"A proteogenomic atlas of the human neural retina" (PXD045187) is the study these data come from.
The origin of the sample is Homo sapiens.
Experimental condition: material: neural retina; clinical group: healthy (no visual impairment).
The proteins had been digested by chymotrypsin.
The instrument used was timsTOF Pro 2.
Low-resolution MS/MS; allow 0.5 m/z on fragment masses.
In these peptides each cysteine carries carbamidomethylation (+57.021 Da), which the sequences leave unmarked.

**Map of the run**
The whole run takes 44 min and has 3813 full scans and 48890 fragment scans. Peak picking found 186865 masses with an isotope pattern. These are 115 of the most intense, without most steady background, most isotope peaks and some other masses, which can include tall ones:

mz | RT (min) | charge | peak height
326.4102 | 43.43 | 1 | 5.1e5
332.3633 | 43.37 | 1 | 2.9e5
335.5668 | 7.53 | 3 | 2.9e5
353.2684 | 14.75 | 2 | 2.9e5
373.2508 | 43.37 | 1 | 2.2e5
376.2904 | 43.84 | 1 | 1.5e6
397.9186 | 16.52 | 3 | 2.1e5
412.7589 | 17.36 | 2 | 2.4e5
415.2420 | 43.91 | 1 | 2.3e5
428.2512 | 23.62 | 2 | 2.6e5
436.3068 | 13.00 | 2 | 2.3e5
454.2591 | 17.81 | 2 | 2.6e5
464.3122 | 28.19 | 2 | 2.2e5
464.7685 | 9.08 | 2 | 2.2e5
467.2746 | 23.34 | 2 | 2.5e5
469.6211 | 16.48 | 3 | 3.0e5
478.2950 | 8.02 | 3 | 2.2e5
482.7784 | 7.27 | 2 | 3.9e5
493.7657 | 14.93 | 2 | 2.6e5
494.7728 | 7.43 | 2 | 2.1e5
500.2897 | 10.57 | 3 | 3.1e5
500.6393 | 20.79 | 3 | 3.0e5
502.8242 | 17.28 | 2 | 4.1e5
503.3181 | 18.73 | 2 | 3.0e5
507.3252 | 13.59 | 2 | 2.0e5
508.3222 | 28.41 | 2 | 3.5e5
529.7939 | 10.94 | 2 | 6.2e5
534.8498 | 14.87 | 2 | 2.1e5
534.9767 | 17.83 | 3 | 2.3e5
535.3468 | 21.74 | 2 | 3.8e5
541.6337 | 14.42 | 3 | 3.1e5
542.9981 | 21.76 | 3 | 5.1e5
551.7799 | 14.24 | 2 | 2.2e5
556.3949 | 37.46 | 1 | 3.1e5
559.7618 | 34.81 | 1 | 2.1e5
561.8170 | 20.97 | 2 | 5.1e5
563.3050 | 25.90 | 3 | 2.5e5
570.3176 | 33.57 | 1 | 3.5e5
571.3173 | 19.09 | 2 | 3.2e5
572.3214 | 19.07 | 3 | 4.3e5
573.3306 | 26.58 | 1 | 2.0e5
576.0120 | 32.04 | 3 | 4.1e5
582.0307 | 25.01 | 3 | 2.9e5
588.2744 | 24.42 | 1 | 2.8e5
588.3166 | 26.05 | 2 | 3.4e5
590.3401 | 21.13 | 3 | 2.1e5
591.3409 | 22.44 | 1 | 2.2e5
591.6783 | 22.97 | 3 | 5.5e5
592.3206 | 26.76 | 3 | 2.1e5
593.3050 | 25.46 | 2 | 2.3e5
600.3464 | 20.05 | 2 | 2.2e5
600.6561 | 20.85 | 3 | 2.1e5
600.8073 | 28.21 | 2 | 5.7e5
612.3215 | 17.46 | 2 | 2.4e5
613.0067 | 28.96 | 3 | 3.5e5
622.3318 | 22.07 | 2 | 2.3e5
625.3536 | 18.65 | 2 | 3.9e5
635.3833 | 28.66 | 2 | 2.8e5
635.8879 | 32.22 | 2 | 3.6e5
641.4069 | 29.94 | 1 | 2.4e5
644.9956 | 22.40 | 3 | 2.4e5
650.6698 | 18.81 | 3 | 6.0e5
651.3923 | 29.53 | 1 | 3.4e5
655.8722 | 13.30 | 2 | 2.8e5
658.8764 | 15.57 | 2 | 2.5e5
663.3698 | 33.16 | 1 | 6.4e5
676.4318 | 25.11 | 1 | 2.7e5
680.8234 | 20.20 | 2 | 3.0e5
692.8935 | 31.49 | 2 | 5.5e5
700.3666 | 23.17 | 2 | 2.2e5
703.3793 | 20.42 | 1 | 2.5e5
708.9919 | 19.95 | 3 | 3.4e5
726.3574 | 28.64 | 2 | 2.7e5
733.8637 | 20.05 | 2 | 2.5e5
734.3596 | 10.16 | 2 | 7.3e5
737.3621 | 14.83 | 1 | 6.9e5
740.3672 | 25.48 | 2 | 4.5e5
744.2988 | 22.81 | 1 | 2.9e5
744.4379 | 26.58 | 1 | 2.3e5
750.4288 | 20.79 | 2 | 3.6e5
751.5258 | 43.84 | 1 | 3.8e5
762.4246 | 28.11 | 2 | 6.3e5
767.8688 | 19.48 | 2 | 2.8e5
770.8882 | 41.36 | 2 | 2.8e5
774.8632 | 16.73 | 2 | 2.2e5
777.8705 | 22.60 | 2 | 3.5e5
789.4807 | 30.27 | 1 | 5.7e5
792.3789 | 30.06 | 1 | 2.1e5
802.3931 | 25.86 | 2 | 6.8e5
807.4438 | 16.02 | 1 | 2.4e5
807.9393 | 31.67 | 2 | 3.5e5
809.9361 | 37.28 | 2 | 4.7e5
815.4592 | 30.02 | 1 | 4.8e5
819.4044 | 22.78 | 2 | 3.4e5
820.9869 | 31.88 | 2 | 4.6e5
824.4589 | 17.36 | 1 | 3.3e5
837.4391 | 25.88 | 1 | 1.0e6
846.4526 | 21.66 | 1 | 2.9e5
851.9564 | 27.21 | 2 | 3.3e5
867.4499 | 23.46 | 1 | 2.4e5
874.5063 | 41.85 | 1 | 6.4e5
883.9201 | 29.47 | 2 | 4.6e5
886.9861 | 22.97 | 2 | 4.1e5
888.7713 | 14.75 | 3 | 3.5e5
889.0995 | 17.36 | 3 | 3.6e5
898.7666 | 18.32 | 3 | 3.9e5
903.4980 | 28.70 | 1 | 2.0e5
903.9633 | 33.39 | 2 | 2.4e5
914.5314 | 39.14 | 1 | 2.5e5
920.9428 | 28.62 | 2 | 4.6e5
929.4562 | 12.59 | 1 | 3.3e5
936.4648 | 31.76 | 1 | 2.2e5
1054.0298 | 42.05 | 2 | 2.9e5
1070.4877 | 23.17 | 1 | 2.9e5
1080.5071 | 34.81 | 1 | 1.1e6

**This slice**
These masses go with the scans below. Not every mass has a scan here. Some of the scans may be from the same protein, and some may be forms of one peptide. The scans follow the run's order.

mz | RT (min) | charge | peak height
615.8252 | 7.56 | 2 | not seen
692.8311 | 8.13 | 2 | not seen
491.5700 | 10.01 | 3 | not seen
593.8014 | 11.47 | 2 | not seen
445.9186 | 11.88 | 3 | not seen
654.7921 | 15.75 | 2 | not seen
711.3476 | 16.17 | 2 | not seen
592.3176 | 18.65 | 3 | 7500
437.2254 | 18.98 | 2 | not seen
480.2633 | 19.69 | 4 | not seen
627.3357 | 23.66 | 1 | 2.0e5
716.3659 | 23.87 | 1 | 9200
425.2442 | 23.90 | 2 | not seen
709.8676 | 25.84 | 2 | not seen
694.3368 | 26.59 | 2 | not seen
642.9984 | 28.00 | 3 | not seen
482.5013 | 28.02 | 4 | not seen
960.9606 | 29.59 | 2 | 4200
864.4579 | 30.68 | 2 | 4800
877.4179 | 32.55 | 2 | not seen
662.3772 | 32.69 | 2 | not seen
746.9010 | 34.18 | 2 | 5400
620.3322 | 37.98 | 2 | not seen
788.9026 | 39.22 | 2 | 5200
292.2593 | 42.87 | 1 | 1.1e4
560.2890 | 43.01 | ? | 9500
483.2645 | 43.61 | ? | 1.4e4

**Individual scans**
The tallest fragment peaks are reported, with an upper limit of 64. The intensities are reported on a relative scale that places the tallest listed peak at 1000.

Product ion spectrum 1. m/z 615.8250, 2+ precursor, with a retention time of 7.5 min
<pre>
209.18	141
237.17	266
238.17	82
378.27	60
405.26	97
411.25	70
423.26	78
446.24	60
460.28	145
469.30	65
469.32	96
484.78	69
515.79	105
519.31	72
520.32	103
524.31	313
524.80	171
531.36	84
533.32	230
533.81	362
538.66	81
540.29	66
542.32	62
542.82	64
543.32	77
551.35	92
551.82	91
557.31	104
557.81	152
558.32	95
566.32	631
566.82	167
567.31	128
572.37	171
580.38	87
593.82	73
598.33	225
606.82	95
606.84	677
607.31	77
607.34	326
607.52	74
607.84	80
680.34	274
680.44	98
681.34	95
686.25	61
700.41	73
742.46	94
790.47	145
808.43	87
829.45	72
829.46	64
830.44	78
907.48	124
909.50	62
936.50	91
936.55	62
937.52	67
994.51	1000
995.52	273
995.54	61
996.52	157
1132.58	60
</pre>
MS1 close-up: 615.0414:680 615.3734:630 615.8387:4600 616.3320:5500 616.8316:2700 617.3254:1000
Peak assignments: a2 (209.18), b2 (237.17), b4-H2O (405.26), b9-H2O(2+) (524.31), b5-H2O (533.32), b5 (551.35), y9-H2O(2+) (557.31), y9(2+) (566.32), precursor-H2O(2+) (606.84), y5 (680.34), b7-H2O or y6-H2O (790.47), y6 (808.43), y7 (907.48), b8 (936.50), y8 (994.51), y8 iso1 (995.52)
Proposed peptides:
  VHSVKKEQEF	0.99
Source protein: Bcl-2-associated transcription factor 1 (BCLAF1, Q9NYF8)

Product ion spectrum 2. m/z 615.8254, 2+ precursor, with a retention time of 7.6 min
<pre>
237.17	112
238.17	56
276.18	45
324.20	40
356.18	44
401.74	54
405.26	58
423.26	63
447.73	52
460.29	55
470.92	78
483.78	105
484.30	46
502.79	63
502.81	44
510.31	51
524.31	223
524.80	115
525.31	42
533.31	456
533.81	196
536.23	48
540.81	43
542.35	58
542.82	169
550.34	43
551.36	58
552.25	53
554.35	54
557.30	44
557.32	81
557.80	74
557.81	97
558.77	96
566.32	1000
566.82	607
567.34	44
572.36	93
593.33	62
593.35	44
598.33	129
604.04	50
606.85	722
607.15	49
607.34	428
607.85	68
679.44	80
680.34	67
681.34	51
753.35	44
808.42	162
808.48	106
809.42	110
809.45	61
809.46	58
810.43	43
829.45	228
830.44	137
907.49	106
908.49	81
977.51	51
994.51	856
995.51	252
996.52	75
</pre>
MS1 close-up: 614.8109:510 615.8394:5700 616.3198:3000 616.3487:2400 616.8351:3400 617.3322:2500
Same precursor as scan 1 and at about the same time. Recurring here: scan 1's b2, b5, y7, y8 and y9(2+).
Peak assignments: b2 (237.17), b3 (324.20), b5-H2O or b9(2+) (533.31), b5 (551.36), y4 (552.25), y9-H2O(2+) (557.32), y9(2+) (566.32), precursor-H2O(2+) (606.85), b6 (679.44), y6 or b7 (808.42), y7 (907.49), y8-NH3 (977.51), y8 (994.51), y8 iso1 (995.51)
Proposed peptides:
  VHSVKKEQEF	0.99
Source protein: Bcl-2-associated transcription factor 1 (BCLAF1, Q9NYF8)

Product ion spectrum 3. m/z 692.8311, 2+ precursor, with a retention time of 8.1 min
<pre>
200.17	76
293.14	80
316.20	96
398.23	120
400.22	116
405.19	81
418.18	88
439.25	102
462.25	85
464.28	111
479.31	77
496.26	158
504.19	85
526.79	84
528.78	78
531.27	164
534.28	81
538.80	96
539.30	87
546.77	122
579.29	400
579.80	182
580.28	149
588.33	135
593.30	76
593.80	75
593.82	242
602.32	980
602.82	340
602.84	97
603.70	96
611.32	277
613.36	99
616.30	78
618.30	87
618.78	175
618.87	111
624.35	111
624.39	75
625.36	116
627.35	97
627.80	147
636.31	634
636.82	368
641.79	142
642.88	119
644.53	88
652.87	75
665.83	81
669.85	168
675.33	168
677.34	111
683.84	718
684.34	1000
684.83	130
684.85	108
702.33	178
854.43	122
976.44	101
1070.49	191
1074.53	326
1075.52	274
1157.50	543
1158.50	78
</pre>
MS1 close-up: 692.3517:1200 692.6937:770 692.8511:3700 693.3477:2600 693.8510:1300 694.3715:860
Peak assignments: a2 (200.17), y2-H2O (293.14), b4-H2O (398.23), y3 (439.25), y4-NH3 (479.31), y4 (496.26), b10-H2O(2+) (528.78), b5 (531.27), y10(2+) (579.29), b11-H2O(2+) (593.30), b11(2+) (602.32), y5 (624.35), y11(2+) (636.31), precursor-H2O(2+) (683.84), y7 (854.43), y9 (1070.49), b10 (1074.53), b10 iso1 (1075.52), y10 (1157.50), y10 iso1 (1158.50)
Proposed peptides:
  INSTDTEKGKEY	0.99
Source protein: Solute carrier family 12 member 5 (SLC12A5, Q9H2X9)

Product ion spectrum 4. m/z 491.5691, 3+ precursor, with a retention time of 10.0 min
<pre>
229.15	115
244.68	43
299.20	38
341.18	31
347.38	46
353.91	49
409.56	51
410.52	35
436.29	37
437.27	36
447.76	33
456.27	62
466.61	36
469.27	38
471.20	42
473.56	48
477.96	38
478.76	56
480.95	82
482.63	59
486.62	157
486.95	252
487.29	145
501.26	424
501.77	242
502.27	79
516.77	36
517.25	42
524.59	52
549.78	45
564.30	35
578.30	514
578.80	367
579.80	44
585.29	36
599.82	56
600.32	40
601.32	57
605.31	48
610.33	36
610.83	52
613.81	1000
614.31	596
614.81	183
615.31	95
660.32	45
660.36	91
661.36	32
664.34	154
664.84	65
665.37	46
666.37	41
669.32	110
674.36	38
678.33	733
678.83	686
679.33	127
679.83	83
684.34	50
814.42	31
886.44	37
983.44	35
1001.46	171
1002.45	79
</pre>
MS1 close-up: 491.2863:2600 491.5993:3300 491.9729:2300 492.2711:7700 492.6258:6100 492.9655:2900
Peak assignments: y2-H2O (229.15), b4-NH3 (469.27), b9(2+) (501.26), b10(2+) (549.78), b11(2+) (578.30), b12(2+) (613.81), b6 (660.36), b6 iso1 (661.36), b13-H2O(2+) (669.32), b13(2+) (678.33), b8 (886.44), b9 (1001.46), b9 iso1 (1002.45)
Proposed peptides:
  RNKSSSPEDPGAEV	0.99
Source protein: U5 small nuclear ribonucleoprotein TSSC4 (TSSC4, Q9Y5U2)

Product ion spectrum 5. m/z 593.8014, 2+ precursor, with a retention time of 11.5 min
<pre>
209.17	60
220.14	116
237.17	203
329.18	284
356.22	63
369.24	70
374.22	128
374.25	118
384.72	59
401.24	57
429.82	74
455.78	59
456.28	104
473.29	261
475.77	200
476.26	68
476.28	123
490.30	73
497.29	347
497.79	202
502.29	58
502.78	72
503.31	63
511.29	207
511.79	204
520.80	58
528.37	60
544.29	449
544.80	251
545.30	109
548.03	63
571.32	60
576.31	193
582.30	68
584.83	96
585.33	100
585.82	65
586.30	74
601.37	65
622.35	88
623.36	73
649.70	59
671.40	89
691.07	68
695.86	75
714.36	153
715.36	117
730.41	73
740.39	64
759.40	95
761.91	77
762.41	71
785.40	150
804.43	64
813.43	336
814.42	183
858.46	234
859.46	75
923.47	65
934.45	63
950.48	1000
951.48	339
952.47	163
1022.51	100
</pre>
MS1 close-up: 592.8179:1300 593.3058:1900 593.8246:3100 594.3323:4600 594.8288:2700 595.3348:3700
Peak assignments: a2 (209.17), b2 (237.17), y2 (329.18), b3-H2O (356.22), b3 (374.22), b4 (473.29), y7(2+) (475.77), b8(2+) (511.29), y8(2+) (544.29), precursor-H2O(2+) (584.83), b5 (601.37), y5 (714.36), b6 (730.41), y6 (813.43), y6 iso1 (814.42), b7 (858.46), b7 iso1 (859.46), y7 (950.48), y7 iso1 (951.48)
Proposed peptides:
  VHHVKEQYF	0.99
Source protein: Bcl-2-associated transcription factor 1 (BCLAF1, Q9NYF8)

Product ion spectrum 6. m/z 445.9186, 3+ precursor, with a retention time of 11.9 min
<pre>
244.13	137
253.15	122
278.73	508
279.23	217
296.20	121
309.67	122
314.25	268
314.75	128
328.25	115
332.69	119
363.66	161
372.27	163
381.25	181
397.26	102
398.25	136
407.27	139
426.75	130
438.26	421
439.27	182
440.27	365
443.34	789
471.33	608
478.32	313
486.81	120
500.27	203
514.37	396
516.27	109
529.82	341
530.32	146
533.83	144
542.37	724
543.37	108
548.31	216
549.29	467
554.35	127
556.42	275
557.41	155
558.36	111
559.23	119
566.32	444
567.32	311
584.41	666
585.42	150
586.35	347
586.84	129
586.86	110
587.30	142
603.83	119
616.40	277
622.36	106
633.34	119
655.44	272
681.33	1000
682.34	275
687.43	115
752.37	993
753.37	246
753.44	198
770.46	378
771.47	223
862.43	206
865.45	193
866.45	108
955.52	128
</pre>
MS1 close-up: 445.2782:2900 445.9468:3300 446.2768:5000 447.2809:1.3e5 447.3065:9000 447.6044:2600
Peak assignments: y2 (253.15), b6(2+) (328.25), b3 (372.27), y3 (381.25), y4 (438.26), precursor-H2O(3+) (440.27), b4 (471.33), b9(2+) (478.32), b10(2+) (542.37), y5-H2O (548.31), y5-NH3 (549.29), a5 (556.42), y5 (566.32), b5 (584.41), b5 iso1 (585.42), b6 (655.44), y6 (681.33), y6 iso1 (682.34), y7 (752.37), y7 iso1 (753.37), b7 (770.46), b7 iso1 (771.47), y8 (865.45), y8 iso1 (866.45), b9 (955.52)
Proposed peptides:
  RKSVLADQGKSF	0.99
Source protein: Bcl-2-associated transcription factor 1 (BCLAF1, Q9NYF8)

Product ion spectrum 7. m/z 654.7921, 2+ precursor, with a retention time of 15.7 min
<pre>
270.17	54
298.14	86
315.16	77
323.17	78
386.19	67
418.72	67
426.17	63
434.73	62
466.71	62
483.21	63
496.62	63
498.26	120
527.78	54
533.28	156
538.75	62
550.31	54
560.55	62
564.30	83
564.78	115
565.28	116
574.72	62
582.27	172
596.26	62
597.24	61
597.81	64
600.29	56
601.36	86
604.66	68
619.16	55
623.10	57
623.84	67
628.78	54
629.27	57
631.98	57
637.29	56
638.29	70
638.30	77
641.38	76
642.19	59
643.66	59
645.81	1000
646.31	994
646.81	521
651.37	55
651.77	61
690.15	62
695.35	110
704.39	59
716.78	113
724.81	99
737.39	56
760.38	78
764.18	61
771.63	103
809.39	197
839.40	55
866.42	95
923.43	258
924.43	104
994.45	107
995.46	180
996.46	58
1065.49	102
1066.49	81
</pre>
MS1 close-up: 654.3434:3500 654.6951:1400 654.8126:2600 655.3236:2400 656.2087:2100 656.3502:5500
Peak assignments: b3-NH3 (298.14), b3 (315.16), b4 (386.19), y3 (426.17), b5-NH3 (483.21), y9(2+) (533.28), y4-H2O or b10(2+) (564.30), y4-NH3 (565.28), y4 (582.27), b6-H2O (596.26), precursor-H2O(2+) (645.81), y5 (695.35), y6 (809.39), b8-NH3 (866.42), y7 (923.43), y7 iso1 (924.43), y8 (994.45), b9-NH3 (995.46), b9-NH3 iso1 (996.46), y9 (1065.49), y9 iso1 (1066.49)
Proposed peptides:
  QDAANNLREDY	0.99
Source protein: Protein disulfide-isomerase A4 (PDIA4, P13667)

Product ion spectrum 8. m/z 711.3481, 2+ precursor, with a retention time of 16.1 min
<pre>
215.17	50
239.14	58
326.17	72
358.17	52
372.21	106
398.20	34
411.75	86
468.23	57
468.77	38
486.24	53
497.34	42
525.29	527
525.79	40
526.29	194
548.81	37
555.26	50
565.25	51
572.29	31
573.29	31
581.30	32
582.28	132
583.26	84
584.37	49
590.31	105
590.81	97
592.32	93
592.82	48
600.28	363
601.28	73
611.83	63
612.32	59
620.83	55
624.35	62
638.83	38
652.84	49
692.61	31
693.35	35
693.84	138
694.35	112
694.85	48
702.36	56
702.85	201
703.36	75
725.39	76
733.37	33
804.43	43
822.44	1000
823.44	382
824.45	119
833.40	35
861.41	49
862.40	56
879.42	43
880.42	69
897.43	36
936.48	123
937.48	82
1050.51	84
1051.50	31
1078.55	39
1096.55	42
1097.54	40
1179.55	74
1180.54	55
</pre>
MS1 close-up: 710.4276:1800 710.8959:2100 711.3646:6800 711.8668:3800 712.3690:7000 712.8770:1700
Peak assignments: a2 (215.17), y2 (239.14), y3 (326.17), b3 (372.21), y8(2+) (411.75), b4-H2O (468.23), y9(2+) (468.77), b4 (486.24), y5 (525.29), y10(2+) (525.79), a5 (572.29), b5-H2O (582.28), y11(2+) (590.31), b11(2+) (592.32), b5 (600.28), b5 iso1 (601.28), y6 (624.35), precursor-H2O(2+) (702.36), y7 (725.39), y8-H2O (804.43), y8 (822.44), y8 iso1 (823.44), b8-H2O (879.42), b8-NH3 (880.42), b8 (897.43), y9 (936.48), y9 iso1 (937.48), y10 (1050.51), y10 iso1 (1051.50), b10-H2O (1078.55), b10 (1096.55), y11 (1179.55), y11 iso1 (1180.54)
Proposed peptides:
  EIENNPTVKASGY	0.99
Source protein: Hepatoma-derived growth factor (HDGF, P51858)

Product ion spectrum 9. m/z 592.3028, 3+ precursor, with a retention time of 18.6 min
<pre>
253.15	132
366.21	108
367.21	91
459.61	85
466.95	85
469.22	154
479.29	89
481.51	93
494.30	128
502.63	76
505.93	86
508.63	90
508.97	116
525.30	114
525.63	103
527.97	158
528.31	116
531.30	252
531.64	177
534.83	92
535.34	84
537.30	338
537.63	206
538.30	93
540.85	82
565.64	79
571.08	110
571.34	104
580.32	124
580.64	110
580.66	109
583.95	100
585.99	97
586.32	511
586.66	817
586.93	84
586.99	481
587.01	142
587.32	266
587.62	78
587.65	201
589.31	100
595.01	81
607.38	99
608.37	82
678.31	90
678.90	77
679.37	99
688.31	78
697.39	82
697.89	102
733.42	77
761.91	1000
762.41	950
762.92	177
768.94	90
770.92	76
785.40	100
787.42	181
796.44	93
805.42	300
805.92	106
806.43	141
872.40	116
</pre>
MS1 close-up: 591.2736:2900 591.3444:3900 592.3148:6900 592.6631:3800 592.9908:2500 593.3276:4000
Peak assignments: y2 or b2 (253.15), b3 (366.21), y4 (469.22), b4 (494.30), b15(3+) (537.30), precursor-H2O(3+) (586.66), b5 (607.38), b13-H2O(2+) (688.31), b13(2+) (697.39), y14(2+) or b14(2+) (761.91), y7 (785.40), b15(2+) (805.42), y8 (872.40)
Proposed peptides:
  DHIKLPQASKSTSESF	0.99
Source protein: Bcl-2-associated transcription factor 1 (BCLAF1, Q9NYF8)

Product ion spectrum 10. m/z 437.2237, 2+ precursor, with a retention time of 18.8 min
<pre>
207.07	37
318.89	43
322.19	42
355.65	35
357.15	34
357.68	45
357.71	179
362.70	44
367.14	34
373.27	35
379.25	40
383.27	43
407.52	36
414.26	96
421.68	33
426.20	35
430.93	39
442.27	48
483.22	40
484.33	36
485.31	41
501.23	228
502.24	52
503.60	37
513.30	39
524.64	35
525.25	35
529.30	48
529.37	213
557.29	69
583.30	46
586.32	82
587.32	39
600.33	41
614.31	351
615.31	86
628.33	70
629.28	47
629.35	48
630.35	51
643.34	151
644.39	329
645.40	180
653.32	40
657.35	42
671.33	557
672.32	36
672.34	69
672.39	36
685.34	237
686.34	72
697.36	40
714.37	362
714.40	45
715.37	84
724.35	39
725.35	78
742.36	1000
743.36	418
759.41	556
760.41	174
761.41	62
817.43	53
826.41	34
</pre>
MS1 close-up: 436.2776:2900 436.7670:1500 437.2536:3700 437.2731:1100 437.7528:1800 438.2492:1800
Peak assignments: y4 (373.27), b5-H2O (483.22), b5 (501.23), b5 iso1 (502.24), y5 (529.37), a6 (586.32), b6 (614.31), b6 iso1 (615.31), a7 (643.34), y6 (644.39), y6 iso1 (645.40), b7-H2O (653.32), b7 (671.33), b7 iso1 (672.32), a8 (714.40), b8-H2O (724.35), b8-NH3 (725.35), b8 (742.36), b8 iso1 (743.36), y7 (759.41), y7 iso1 (760.41)
Proposed peptides:
  GGDDRIGAL	0.99
Source protein: Hydroxyacylglutathione hydrolase, mitochondrial (HAGH, Q16775)

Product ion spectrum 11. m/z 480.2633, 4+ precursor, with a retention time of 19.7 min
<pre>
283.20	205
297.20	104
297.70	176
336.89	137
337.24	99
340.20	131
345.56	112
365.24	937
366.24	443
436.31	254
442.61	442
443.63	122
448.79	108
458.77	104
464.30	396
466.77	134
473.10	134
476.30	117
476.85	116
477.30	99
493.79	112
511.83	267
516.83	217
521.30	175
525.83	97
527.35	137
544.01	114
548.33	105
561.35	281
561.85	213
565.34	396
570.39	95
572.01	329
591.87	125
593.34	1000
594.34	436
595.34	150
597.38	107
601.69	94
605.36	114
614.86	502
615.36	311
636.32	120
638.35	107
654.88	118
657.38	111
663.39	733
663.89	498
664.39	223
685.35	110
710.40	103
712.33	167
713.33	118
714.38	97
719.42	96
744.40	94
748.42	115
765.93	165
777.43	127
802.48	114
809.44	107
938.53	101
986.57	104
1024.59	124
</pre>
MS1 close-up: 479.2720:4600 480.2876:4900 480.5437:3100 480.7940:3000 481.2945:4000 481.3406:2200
Peak assignments: b5(2+) (297.20), a3 (337.24), b3 (365.24), y12(3+) (442.61), b4 (464.30), b9(2+) (466.77), b16(3+) (572.01), b5 (593.34), b5 iso1 (594.34), y11(2+) (614.86), y12(2+) (663.39), y14(2+) (777.43), y6 (802.48), y8 (986.57)
Proposed peptides:
  ARHVEPGNAAIREKLAW	0.99
Source protein: Hydroxyacylglutathione hydrolase, mitochondrial (HAGH, Q16775)

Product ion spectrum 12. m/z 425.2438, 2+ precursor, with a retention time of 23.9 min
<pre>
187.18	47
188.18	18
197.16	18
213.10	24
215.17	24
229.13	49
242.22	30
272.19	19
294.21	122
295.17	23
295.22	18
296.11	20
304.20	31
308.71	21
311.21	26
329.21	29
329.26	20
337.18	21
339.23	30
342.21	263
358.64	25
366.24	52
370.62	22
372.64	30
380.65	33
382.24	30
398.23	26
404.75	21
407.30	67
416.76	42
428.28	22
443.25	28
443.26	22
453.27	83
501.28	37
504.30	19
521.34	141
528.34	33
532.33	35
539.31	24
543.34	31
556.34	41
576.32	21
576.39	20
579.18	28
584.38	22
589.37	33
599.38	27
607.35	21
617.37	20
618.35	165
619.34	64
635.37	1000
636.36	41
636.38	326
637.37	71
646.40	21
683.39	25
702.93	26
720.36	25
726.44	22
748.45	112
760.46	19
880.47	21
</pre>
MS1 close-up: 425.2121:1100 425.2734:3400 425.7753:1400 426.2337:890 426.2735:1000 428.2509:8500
Peak assignments: a2 (187.18), b2-H2O (197.16), b2 (215.17), y2 (294.21), b3-H2O (311.21), b3 (329.21), y3 (407.30), b4 (443.25), y4-NH3 (504.30), y4 (521.34), a5 (528.34), b5-NH3 (539.31), b5 (556.34), y5-H2O (617.37), y5-NH3 (618.35), y5-NH3 iso1 (619.34), y5 (635.37), y5 iso1 (636.36), y6 (748.45)
Proposed peptides:
  TINNLKF	0.98
Source protein: Hydroxyacylglutathione hydrolase, mitochondrial (HAGH, Q16775)

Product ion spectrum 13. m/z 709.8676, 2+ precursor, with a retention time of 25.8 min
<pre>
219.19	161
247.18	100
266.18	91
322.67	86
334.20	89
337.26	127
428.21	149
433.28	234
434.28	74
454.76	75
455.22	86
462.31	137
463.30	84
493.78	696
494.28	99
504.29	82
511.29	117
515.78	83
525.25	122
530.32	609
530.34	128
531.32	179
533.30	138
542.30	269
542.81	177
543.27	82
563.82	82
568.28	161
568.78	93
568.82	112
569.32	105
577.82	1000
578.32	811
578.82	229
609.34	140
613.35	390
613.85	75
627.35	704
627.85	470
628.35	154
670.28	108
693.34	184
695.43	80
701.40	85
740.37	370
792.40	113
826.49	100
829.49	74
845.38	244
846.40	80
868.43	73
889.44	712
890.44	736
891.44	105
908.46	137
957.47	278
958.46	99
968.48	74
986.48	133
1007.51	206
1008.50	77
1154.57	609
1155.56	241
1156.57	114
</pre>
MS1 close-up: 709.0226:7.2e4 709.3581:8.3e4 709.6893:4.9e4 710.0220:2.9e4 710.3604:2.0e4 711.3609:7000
Peak assignments: a2 (219.19), b2 (247.18), b3 (334.20), y4 (433.28), b4 (462.31), b10(2+) (493.78), y5 (530.32), b5-NH3 (542.30), b12(2+) or y12-H2O(2+) (577.82), b13(2+) or y13-H2O(2+) (627.35), b9 (889.44), y10 (957.47), y10 iso1 (958.46), b10-H2O (968.48), b10 (986.48), b12 (1154.57)
Proposed peptides:
  FVSKPGGSEPPAVF	0.99
Source protein: Hydroxyacylglutathione hydrolase, mitochondrial (HAGH, Q16775)

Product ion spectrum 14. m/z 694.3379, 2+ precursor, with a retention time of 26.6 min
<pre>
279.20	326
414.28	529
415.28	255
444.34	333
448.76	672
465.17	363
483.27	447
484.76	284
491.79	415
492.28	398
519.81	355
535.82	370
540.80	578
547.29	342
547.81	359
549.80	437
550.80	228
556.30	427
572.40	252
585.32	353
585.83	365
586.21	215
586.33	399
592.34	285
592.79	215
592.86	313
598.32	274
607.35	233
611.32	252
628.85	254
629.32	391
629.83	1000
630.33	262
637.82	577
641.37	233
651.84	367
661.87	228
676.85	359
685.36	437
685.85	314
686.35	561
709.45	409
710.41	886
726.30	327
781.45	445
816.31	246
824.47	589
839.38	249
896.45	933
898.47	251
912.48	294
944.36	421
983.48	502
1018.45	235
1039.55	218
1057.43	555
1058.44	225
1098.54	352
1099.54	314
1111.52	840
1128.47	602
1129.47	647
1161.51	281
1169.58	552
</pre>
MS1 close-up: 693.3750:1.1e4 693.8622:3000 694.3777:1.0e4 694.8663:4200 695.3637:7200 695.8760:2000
Peak assignments: y4 (444.34), b4 (465.17), y9(2+) (519.81), y5 (572.40), y10(2+) (585.32), b11(2+) (628.85), precursor-H2O(2+) (685.36), y6 (709.45), b7 (816.31), y7 (824.47), b8 (944.36), b9 (1057.43), b9 iso1 (1058.44), b10 (1128.47), y10 (1169.58)
Proposed peptides:
  SMMDVDHQIAKL	0.99
Source protein: T-complex protein 1 subunit epsilon (CCT5, P48643)

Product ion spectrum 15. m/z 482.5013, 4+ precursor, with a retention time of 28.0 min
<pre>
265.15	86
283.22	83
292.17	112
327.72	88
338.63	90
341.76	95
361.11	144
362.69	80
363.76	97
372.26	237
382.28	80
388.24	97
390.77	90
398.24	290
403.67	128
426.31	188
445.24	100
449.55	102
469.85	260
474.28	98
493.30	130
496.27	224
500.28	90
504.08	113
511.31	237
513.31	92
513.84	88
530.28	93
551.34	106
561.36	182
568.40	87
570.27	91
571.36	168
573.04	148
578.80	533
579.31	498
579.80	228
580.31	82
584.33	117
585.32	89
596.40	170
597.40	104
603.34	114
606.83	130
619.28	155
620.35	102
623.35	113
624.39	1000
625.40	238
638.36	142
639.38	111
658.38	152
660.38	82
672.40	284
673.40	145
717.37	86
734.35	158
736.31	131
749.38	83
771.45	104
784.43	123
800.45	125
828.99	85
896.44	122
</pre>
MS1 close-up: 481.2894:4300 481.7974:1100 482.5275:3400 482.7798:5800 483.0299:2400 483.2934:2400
Peak assignments: b5-H2O (493.30), b5 (511.31), y8(2+) (530.28), y4 (551.34), y9(2+) (578.80), b6 (624.39), b6 iso1 (625.40), y5 (638.36), b7 (771.45), y7 (896.44)
Proposed peptides:
  LGPKDLFPYEESKEKF	0.99
Source protein: Hepatoma-derived growth factor (HDGF, P51858)

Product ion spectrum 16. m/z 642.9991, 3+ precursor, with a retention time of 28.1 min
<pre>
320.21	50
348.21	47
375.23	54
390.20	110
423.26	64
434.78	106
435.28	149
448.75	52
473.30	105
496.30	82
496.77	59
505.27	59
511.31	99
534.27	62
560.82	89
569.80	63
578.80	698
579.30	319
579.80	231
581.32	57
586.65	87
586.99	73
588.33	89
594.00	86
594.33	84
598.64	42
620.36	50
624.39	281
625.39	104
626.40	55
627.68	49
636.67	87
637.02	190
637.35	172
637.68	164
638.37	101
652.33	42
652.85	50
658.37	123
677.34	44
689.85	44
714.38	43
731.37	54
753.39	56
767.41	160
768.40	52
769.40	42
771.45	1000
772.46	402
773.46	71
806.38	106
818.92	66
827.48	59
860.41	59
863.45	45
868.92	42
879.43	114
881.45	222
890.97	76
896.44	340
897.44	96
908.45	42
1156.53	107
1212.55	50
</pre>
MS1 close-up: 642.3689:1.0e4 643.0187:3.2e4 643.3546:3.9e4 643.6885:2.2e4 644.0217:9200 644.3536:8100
Same neutral mass as scan 15, at another charge and at about the same time. Recurring here: that scan's b5, b6, b7, y5, y7 and y9(2+).
Peak assignments: y3 (423.26), b8(2+) (434.78), y7(2+) (448.75), y11(3+) (473.30), b5 (511.31), y4-NH3 (534.27), y9-H2O(2+) (569.80), y9(2+) (578.80), y14(3+) (586.65), b15(3+) (588.33), y5-H2O (620.36), b6 (624.39), b6 iso1 (625.39), precursor-H2O(3+) (637.35), y5 (638.37), y10(2+) (652.33), y6 (767.41), y6 iso1 (768.40), b7 (771.45), b7 iso1 (772.46), y7-NH3 or y14(2+) (879.43), b15(2+) (881.45), y7 (896.44), y7 iso1 (897.44), y9 (1156.53)
Proposed peptides:
  LGPKDLFPYEESKEKF	0.99
Source protein: Hepatoma-derived growth factor (HDGF, P51858)

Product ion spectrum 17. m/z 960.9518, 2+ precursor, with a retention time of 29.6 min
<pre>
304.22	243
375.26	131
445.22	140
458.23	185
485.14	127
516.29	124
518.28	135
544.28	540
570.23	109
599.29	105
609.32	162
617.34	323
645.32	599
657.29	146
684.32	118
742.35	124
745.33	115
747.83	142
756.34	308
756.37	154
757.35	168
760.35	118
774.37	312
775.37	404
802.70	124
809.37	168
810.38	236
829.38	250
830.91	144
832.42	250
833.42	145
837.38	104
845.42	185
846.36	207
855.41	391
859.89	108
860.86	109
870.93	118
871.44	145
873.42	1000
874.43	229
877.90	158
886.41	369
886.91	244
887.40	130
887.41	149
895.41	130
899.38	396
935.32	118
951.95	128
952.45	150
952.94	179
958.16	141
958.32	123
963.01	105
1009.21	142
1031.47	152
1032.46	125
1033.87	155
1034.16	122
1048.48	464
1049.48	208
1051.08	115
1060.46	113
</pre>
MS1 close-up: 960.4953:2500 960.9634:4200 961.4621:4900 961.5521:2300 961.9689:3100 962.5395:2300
Peak assignments: y3 (304.22), y4 (375.26), b4 (445.22), a5 (516.29), b5 (544.28), y6-H2O (599.29), y6 (617.34), b6 (645.32), b7-H2O (756.34), b7 (774.37), y8 (832.42), y8 iso1 (833.42), a8 (845.42), b8-H2O (855.41), b8 (873.42), b8 iso1 (874.43), precursor-H2O(2+) (951.95), y10-NH3 (1031.47), y10-NH3 iso1 (1032.46), y10 (1048.48), y10 iso1 (1049.48)
Proposed peptides:
  SLEDVTEVSEQSNQATAL	0.99
Source protein: U5 small nuclear ribonucleoprotein TSSC4 (TSSC4, Q9Y5U2)

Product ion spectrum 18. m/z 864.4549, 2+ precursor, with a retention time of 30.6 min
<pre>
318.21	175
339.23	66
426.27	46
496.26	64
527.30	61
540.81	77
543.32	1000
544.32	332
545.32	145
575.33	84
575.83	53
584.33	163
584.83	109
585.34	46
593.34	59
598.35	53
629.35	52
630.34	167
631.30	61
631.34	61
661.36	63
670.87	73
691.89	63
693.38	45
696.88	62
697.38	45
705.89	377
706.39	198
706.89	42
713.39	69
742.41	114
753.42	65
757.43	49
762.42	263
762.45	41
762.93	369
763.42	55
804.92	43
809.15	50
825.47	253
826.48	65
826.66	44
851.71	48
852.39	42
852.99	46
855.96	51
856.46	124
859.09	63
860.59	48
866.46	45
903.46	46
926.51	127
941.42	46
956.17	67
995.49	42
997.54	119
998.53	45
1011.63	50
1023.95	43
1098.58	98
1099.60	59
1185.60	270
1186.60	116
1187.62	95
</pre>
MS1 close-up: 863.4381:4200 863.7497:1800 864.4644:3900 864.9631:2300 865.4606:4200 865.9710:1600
Peak assignments: y2 (318.21), y5 (543.32), y5 iso1 (544.32), b6-H2O (593.34), y6 (630.34), y6 iso1 (631.30), b15(2+) (705.89), y7-H2O (713.39), b16(2+) (762.42), b8 (825.47), b8 iso1 (826.48), y9 (903.46), b9 (926.51), b10 (997.54), b11 (1098.58), b12 (1185.60), b12 iso1 (1186.60)
Proposed peptides:
  NTPRAATITATSPGALW	0.90
Source protein: cAMP-dependent protein kinase type II-beta regulatory subunit (PRKAR2B, P31323)

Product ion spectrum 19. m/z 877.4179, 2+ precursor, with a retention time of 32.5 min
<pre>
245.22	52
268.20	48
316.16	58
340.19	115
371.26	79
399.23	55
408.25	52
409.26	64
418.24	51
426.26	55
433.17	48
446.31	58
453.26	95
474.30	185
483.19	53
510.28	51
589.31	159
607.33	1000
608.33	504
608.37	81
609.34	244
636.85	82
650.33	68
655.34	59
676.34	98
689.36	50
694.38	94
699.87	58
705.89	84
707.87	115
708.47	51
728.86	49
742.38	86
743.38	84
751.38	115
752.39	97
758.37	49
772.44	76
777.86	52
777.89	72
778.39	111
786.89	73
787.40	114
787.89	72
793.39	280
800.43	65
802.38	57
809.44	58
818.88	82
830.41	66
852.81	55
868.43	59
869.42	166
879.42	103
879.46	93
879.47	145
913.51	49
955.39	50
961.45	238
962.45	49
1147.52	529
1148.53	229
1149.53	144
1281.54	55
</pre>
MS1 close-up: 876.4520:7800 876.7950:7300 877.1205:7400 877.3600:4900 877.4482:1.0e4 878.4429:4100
Peak assignments: y3 (340.19), b4-H2O (399.23), y4 (453.26), y5 (510.28), b6 (589.31), y6 (607.33), y6 iso1 (608.33), b7 (676.34), b14(2+) (707.87), b15(2+) (751.38), y7 (793.39), b9-H2O (830.41), precursor-H2O(2+) (868.43), b10 (961.45), b10 iso1 (962.45), b11 (1147.52), b11 iso1 (1148.53)
Proposed peptides:
  NKSSATSGDIWPGLSAY	0.99
Source protein: Bcl-2-associated transcription factor 1 (BCLAF1, Q9NYF8)

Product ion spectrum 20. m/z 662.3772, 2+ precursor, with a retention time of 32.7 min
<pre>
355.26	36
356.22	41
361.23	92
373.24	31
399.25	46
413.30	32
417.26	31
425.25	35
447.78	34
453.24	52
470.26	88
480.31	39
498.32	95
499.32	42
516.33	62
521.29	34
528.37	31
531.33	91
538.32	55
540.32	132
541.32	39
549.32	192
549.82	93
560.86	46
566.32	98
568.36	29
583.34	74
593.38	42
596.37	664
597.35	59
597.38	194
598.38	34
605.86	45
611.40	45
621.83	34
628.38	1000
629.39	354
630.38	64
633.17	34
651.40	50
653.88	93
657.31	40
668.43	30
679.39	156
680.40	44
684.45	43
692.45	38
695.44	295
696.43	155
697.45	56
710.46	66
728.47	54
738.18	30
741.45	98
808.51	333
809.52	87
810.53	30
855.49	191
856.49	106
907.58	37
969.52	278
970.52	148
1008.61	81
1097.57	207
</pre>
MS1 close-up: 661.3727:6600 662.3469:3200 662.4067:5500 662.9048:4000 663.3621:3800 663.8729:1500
Peak assignments: b3 (355.26), y2 (361.23), y4 (531.33), y9(2+) (549.32), b5-NH3 (566.32), b5 (583.34), y10(2+) (605.86), y5-NH3 (611.40), y5 (628.38), y5 iso1 (629.39), a6 (668.43), b6-NH3 (679.39), b6-NH3 iso1 (680.40), b6 (696.43), b6 iso1 (697.45), y6 (741.45), y7 (855.49), y7 iso1 (856.49), y8 (969.52), y8 iso1 (970.52), y9 (1097.57)
Proposed peptides:
  LLQNNLPAVRW	0.99
Source protein: T-complex protein 1 subunit epsilon (CCT5, P48643)

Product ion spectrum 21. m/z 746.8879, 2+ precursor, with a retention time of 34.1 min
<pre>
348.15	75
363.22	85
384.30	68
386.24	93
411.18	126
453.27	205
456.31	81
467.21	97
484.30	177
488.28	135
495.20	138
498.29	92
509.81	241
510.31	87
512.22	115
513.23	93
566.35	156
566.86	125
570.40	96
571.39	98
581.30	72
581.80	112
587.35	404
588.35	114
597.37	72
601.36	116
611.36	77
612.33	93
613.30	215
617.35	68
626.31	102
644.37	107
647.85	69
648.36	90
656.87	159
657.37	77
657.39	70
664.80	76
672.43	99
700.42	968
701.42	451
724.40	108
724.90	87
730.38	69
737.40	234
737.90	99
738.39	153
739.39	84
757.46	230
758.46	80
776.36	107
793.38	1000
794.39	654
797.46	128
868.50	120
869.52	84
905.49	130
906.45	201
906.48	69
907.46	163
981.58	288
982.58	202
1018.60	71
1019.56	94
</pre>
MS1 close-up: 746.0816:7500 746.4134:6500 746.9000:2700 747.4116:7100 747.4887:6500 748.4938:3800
Peak assignments: y3 (411.18), b4 (488.28), y4-NH3 (495.20), y4 (512.22), b5-NH3 (570.40), b5 (587.35), b5 iso1 (588.35), a6 or y12-H2O(2+) (672.43), b6 (700.42), b6 iso1 (701.42), precursor-H2O(2+) (737.90), y7-NH3 (776.36), y7 (793.38), y7 iso1 (794.39), b7 (797.46), b8 (868.50), b8 iso1 (869.52), y8 (906.45), b9 (981.58), b9 iso1 (982.58)
Proposed peptides:
  MKVEVLPALTDNY	0.99
Source protein: Hydroxyacylglutathione hydrolase, mitochondrial (HAGH, Q16775)

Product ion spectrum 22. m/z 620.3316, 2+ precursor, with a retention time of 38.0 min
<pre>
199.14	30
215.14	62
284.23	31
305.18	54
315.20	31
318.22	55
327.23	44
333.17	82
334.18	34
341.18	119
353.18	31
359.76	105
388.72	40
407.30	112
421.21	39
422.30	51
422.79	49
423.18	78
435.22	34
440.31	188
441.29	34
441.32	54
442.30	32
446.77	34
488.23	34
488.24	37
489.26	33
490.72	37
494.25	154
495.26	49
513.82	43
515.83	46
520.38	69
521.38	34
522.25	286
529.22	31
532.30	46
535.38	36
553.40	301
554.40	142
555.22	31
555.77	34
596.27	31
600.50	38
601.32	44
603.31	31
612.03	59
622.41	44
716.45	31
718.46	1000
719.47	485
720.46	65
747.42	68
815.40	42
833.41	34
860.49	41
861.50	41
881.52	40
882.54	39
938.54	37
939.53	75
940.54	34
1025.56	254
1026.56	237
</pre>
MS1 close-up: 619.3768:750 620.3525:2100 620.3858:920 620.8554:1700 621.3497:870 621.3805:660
Peak assignments: b2 (215.14), b3-H2O (284.23), b4-H2O (341.18), y6(2+) (359.76), y3 (407.30), a5 (494.25), y4 (520.38), b5 (522.25), b6-H2O (601.32), y6 (718.46), y6 iso1 (719.47), b8-H2O (815.40), b8 (833.41), y7 (881.52), y8 (938.54), y9 (1025.56)
Proposed peptides:
  DVSGYPTLKIF	0.99
Source protein: Protein disulfide-isomerase A4 (PDIA4, P13667)

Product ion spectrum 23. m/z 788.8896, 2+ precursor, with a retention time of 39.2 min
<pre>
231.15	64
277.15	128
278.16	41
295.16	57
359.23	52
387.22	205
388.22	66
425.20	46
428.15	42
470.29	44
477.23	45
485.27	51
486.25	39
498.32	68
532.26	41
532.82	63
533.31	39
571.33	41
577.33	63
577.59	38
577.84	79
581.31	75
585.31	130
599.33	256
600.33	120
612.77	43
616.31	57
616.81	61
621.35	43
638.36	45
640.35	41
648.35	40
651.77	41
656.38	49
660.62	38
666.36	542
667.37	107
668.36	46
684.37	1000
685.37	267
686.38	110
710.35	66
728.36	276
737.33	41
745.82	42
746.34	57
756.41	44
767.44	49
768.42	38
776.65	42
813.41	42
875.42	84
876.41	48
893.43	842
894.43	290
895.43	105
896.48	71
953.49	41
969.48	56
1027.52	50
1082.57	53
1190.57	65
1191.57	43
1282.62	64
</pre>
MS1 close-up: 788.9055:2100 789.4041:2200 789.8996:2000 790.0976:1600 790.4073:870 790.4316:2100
Peak assignments: y2-H2O (277.15), y2 (295.16), a4 (359.23), b4 (387.22), b4 iso1 (388.22), y4-H2O (477.23), b6 (585.31), a7 (656.38), b7-H2O (666.36), b7-H2O iso1 (667.37), b7 (684.37), b7 iso1 (685.37), y8-H2O (875.42), y8-H2O iso1 (876.41), y8 (893.43), y8 iso1 (894.43), b10 (969.48), b11 (1082.57), y11 (1190.57), y11 iso1 (1191.57), b13 (1282.62)
Proposed peptides:
  SIGEPTVPSTLAEEF	0.90
Source protein: Hydroxyacylglutathione hydrolase, mitochondrial (HAGH, Q16775)

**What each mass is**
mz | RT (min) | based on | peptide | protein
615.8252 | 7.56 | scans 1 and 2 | VHSVKKEQEF | BCLAF1
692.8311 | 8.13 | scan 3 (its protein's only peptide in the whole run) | INSTDTEKGKEY | SLC12A5 (rests on one peptide)
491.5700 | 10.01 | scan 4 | RNKSSSPEDPGAEV | TSSC4
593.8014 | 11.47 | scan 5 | VHHVKEQYF | BCLAF1
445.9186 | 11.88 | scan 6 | RKSVLADQGKSF | BCLAF1
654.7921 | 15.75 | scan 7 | QDAANNLREDY | PDIA4
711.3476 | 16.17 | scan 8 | EIENNPTVKASGY | HDGF
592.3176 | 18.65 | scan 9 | DHIKLPQASKSTSESF | BCLAF1
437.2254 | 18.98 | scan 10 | GGDDRIGAL | HAGH
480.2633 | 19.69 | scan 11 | ARHVEPGNAAIREKLAW | HAGH
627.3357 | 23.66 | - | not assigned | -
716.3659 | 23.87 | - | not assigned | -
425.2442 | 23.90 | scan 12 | TINNLKF | HAGH
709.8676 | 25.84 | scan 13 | FVSKPGGSEPPAVF | HAGH
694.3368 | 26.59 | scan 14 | SMMDVDHQIAKL | CCT5
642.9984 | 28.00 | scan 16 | LGPKDLFPYEESKEKF | HDGF
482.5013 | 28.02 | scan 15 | LGPKDLFPYEESKEKF | HDGF
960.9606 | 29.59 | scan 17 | SLEDVTEVSEQSNQATAL | TSSC4
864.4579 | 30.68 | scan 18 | NTPRAATITATSPGALW | PRKAR2B
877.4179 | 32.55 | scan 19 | NKSSATSGDIWPGLSAY | BCLAF1
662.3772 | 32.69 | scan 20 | LLQNNLPAVRW | CCT5
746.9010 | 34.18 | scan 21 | MKVEVLPALTDNY | HAGH
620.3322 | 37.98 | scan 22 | DVSGYPTLKIF | PDIA4
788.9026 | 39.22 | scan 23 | SIGEPTVPSTLAEEF | HAGH
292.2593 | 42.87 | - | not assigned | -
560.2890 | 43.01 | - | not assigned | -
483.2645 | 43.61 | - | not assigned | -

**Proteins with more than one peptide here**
- Scans 1, 2, 5, 6, 9 and 19: 5 peptides of Bcl-2-associated transcription factor 1 (BCLAF1, Q9NYF8). These scans cover residues 203-219, 412-423, 576-585, 590-605 and 613-621 of its 920 residues.
- Scans 4 and 17: 2 peptides of U5 small nuclear ribonucleoprotein TSSC4 (TSSC4, Q9Y5U2). These scans cover residues 166-183 and 316-329 of its 329 residues.
- Scans 7 and 22: 2 peptides of Protein disulfide-isomerase A4 (PDIA4, P13667). These scans cover residues 248-258 and 324-334 of its 645 residues.
- Scans 8, 15 and 16: 2 peptides of Hepatoma-derived growth factor (HDGF, P51858). These scans cover residues 58-73 and 88-100 of its 240 residues.
- Scans 10, 11, 12, 13, 21 and 23: 6 peptides of Hydroxyacylglutathione hydrolase, mitochondrial (HAGH, Q16775). These scans cover residues 49-61, 125-133, 166-179, 224-247 and 253-267 of its 308 residues.
- Scans 14 and 20: 2 peptides of T-complex protein 1 subunit epsilon (CCT5, P48643). These scans cover residues 79-90 and 314-324 of its 541 residues.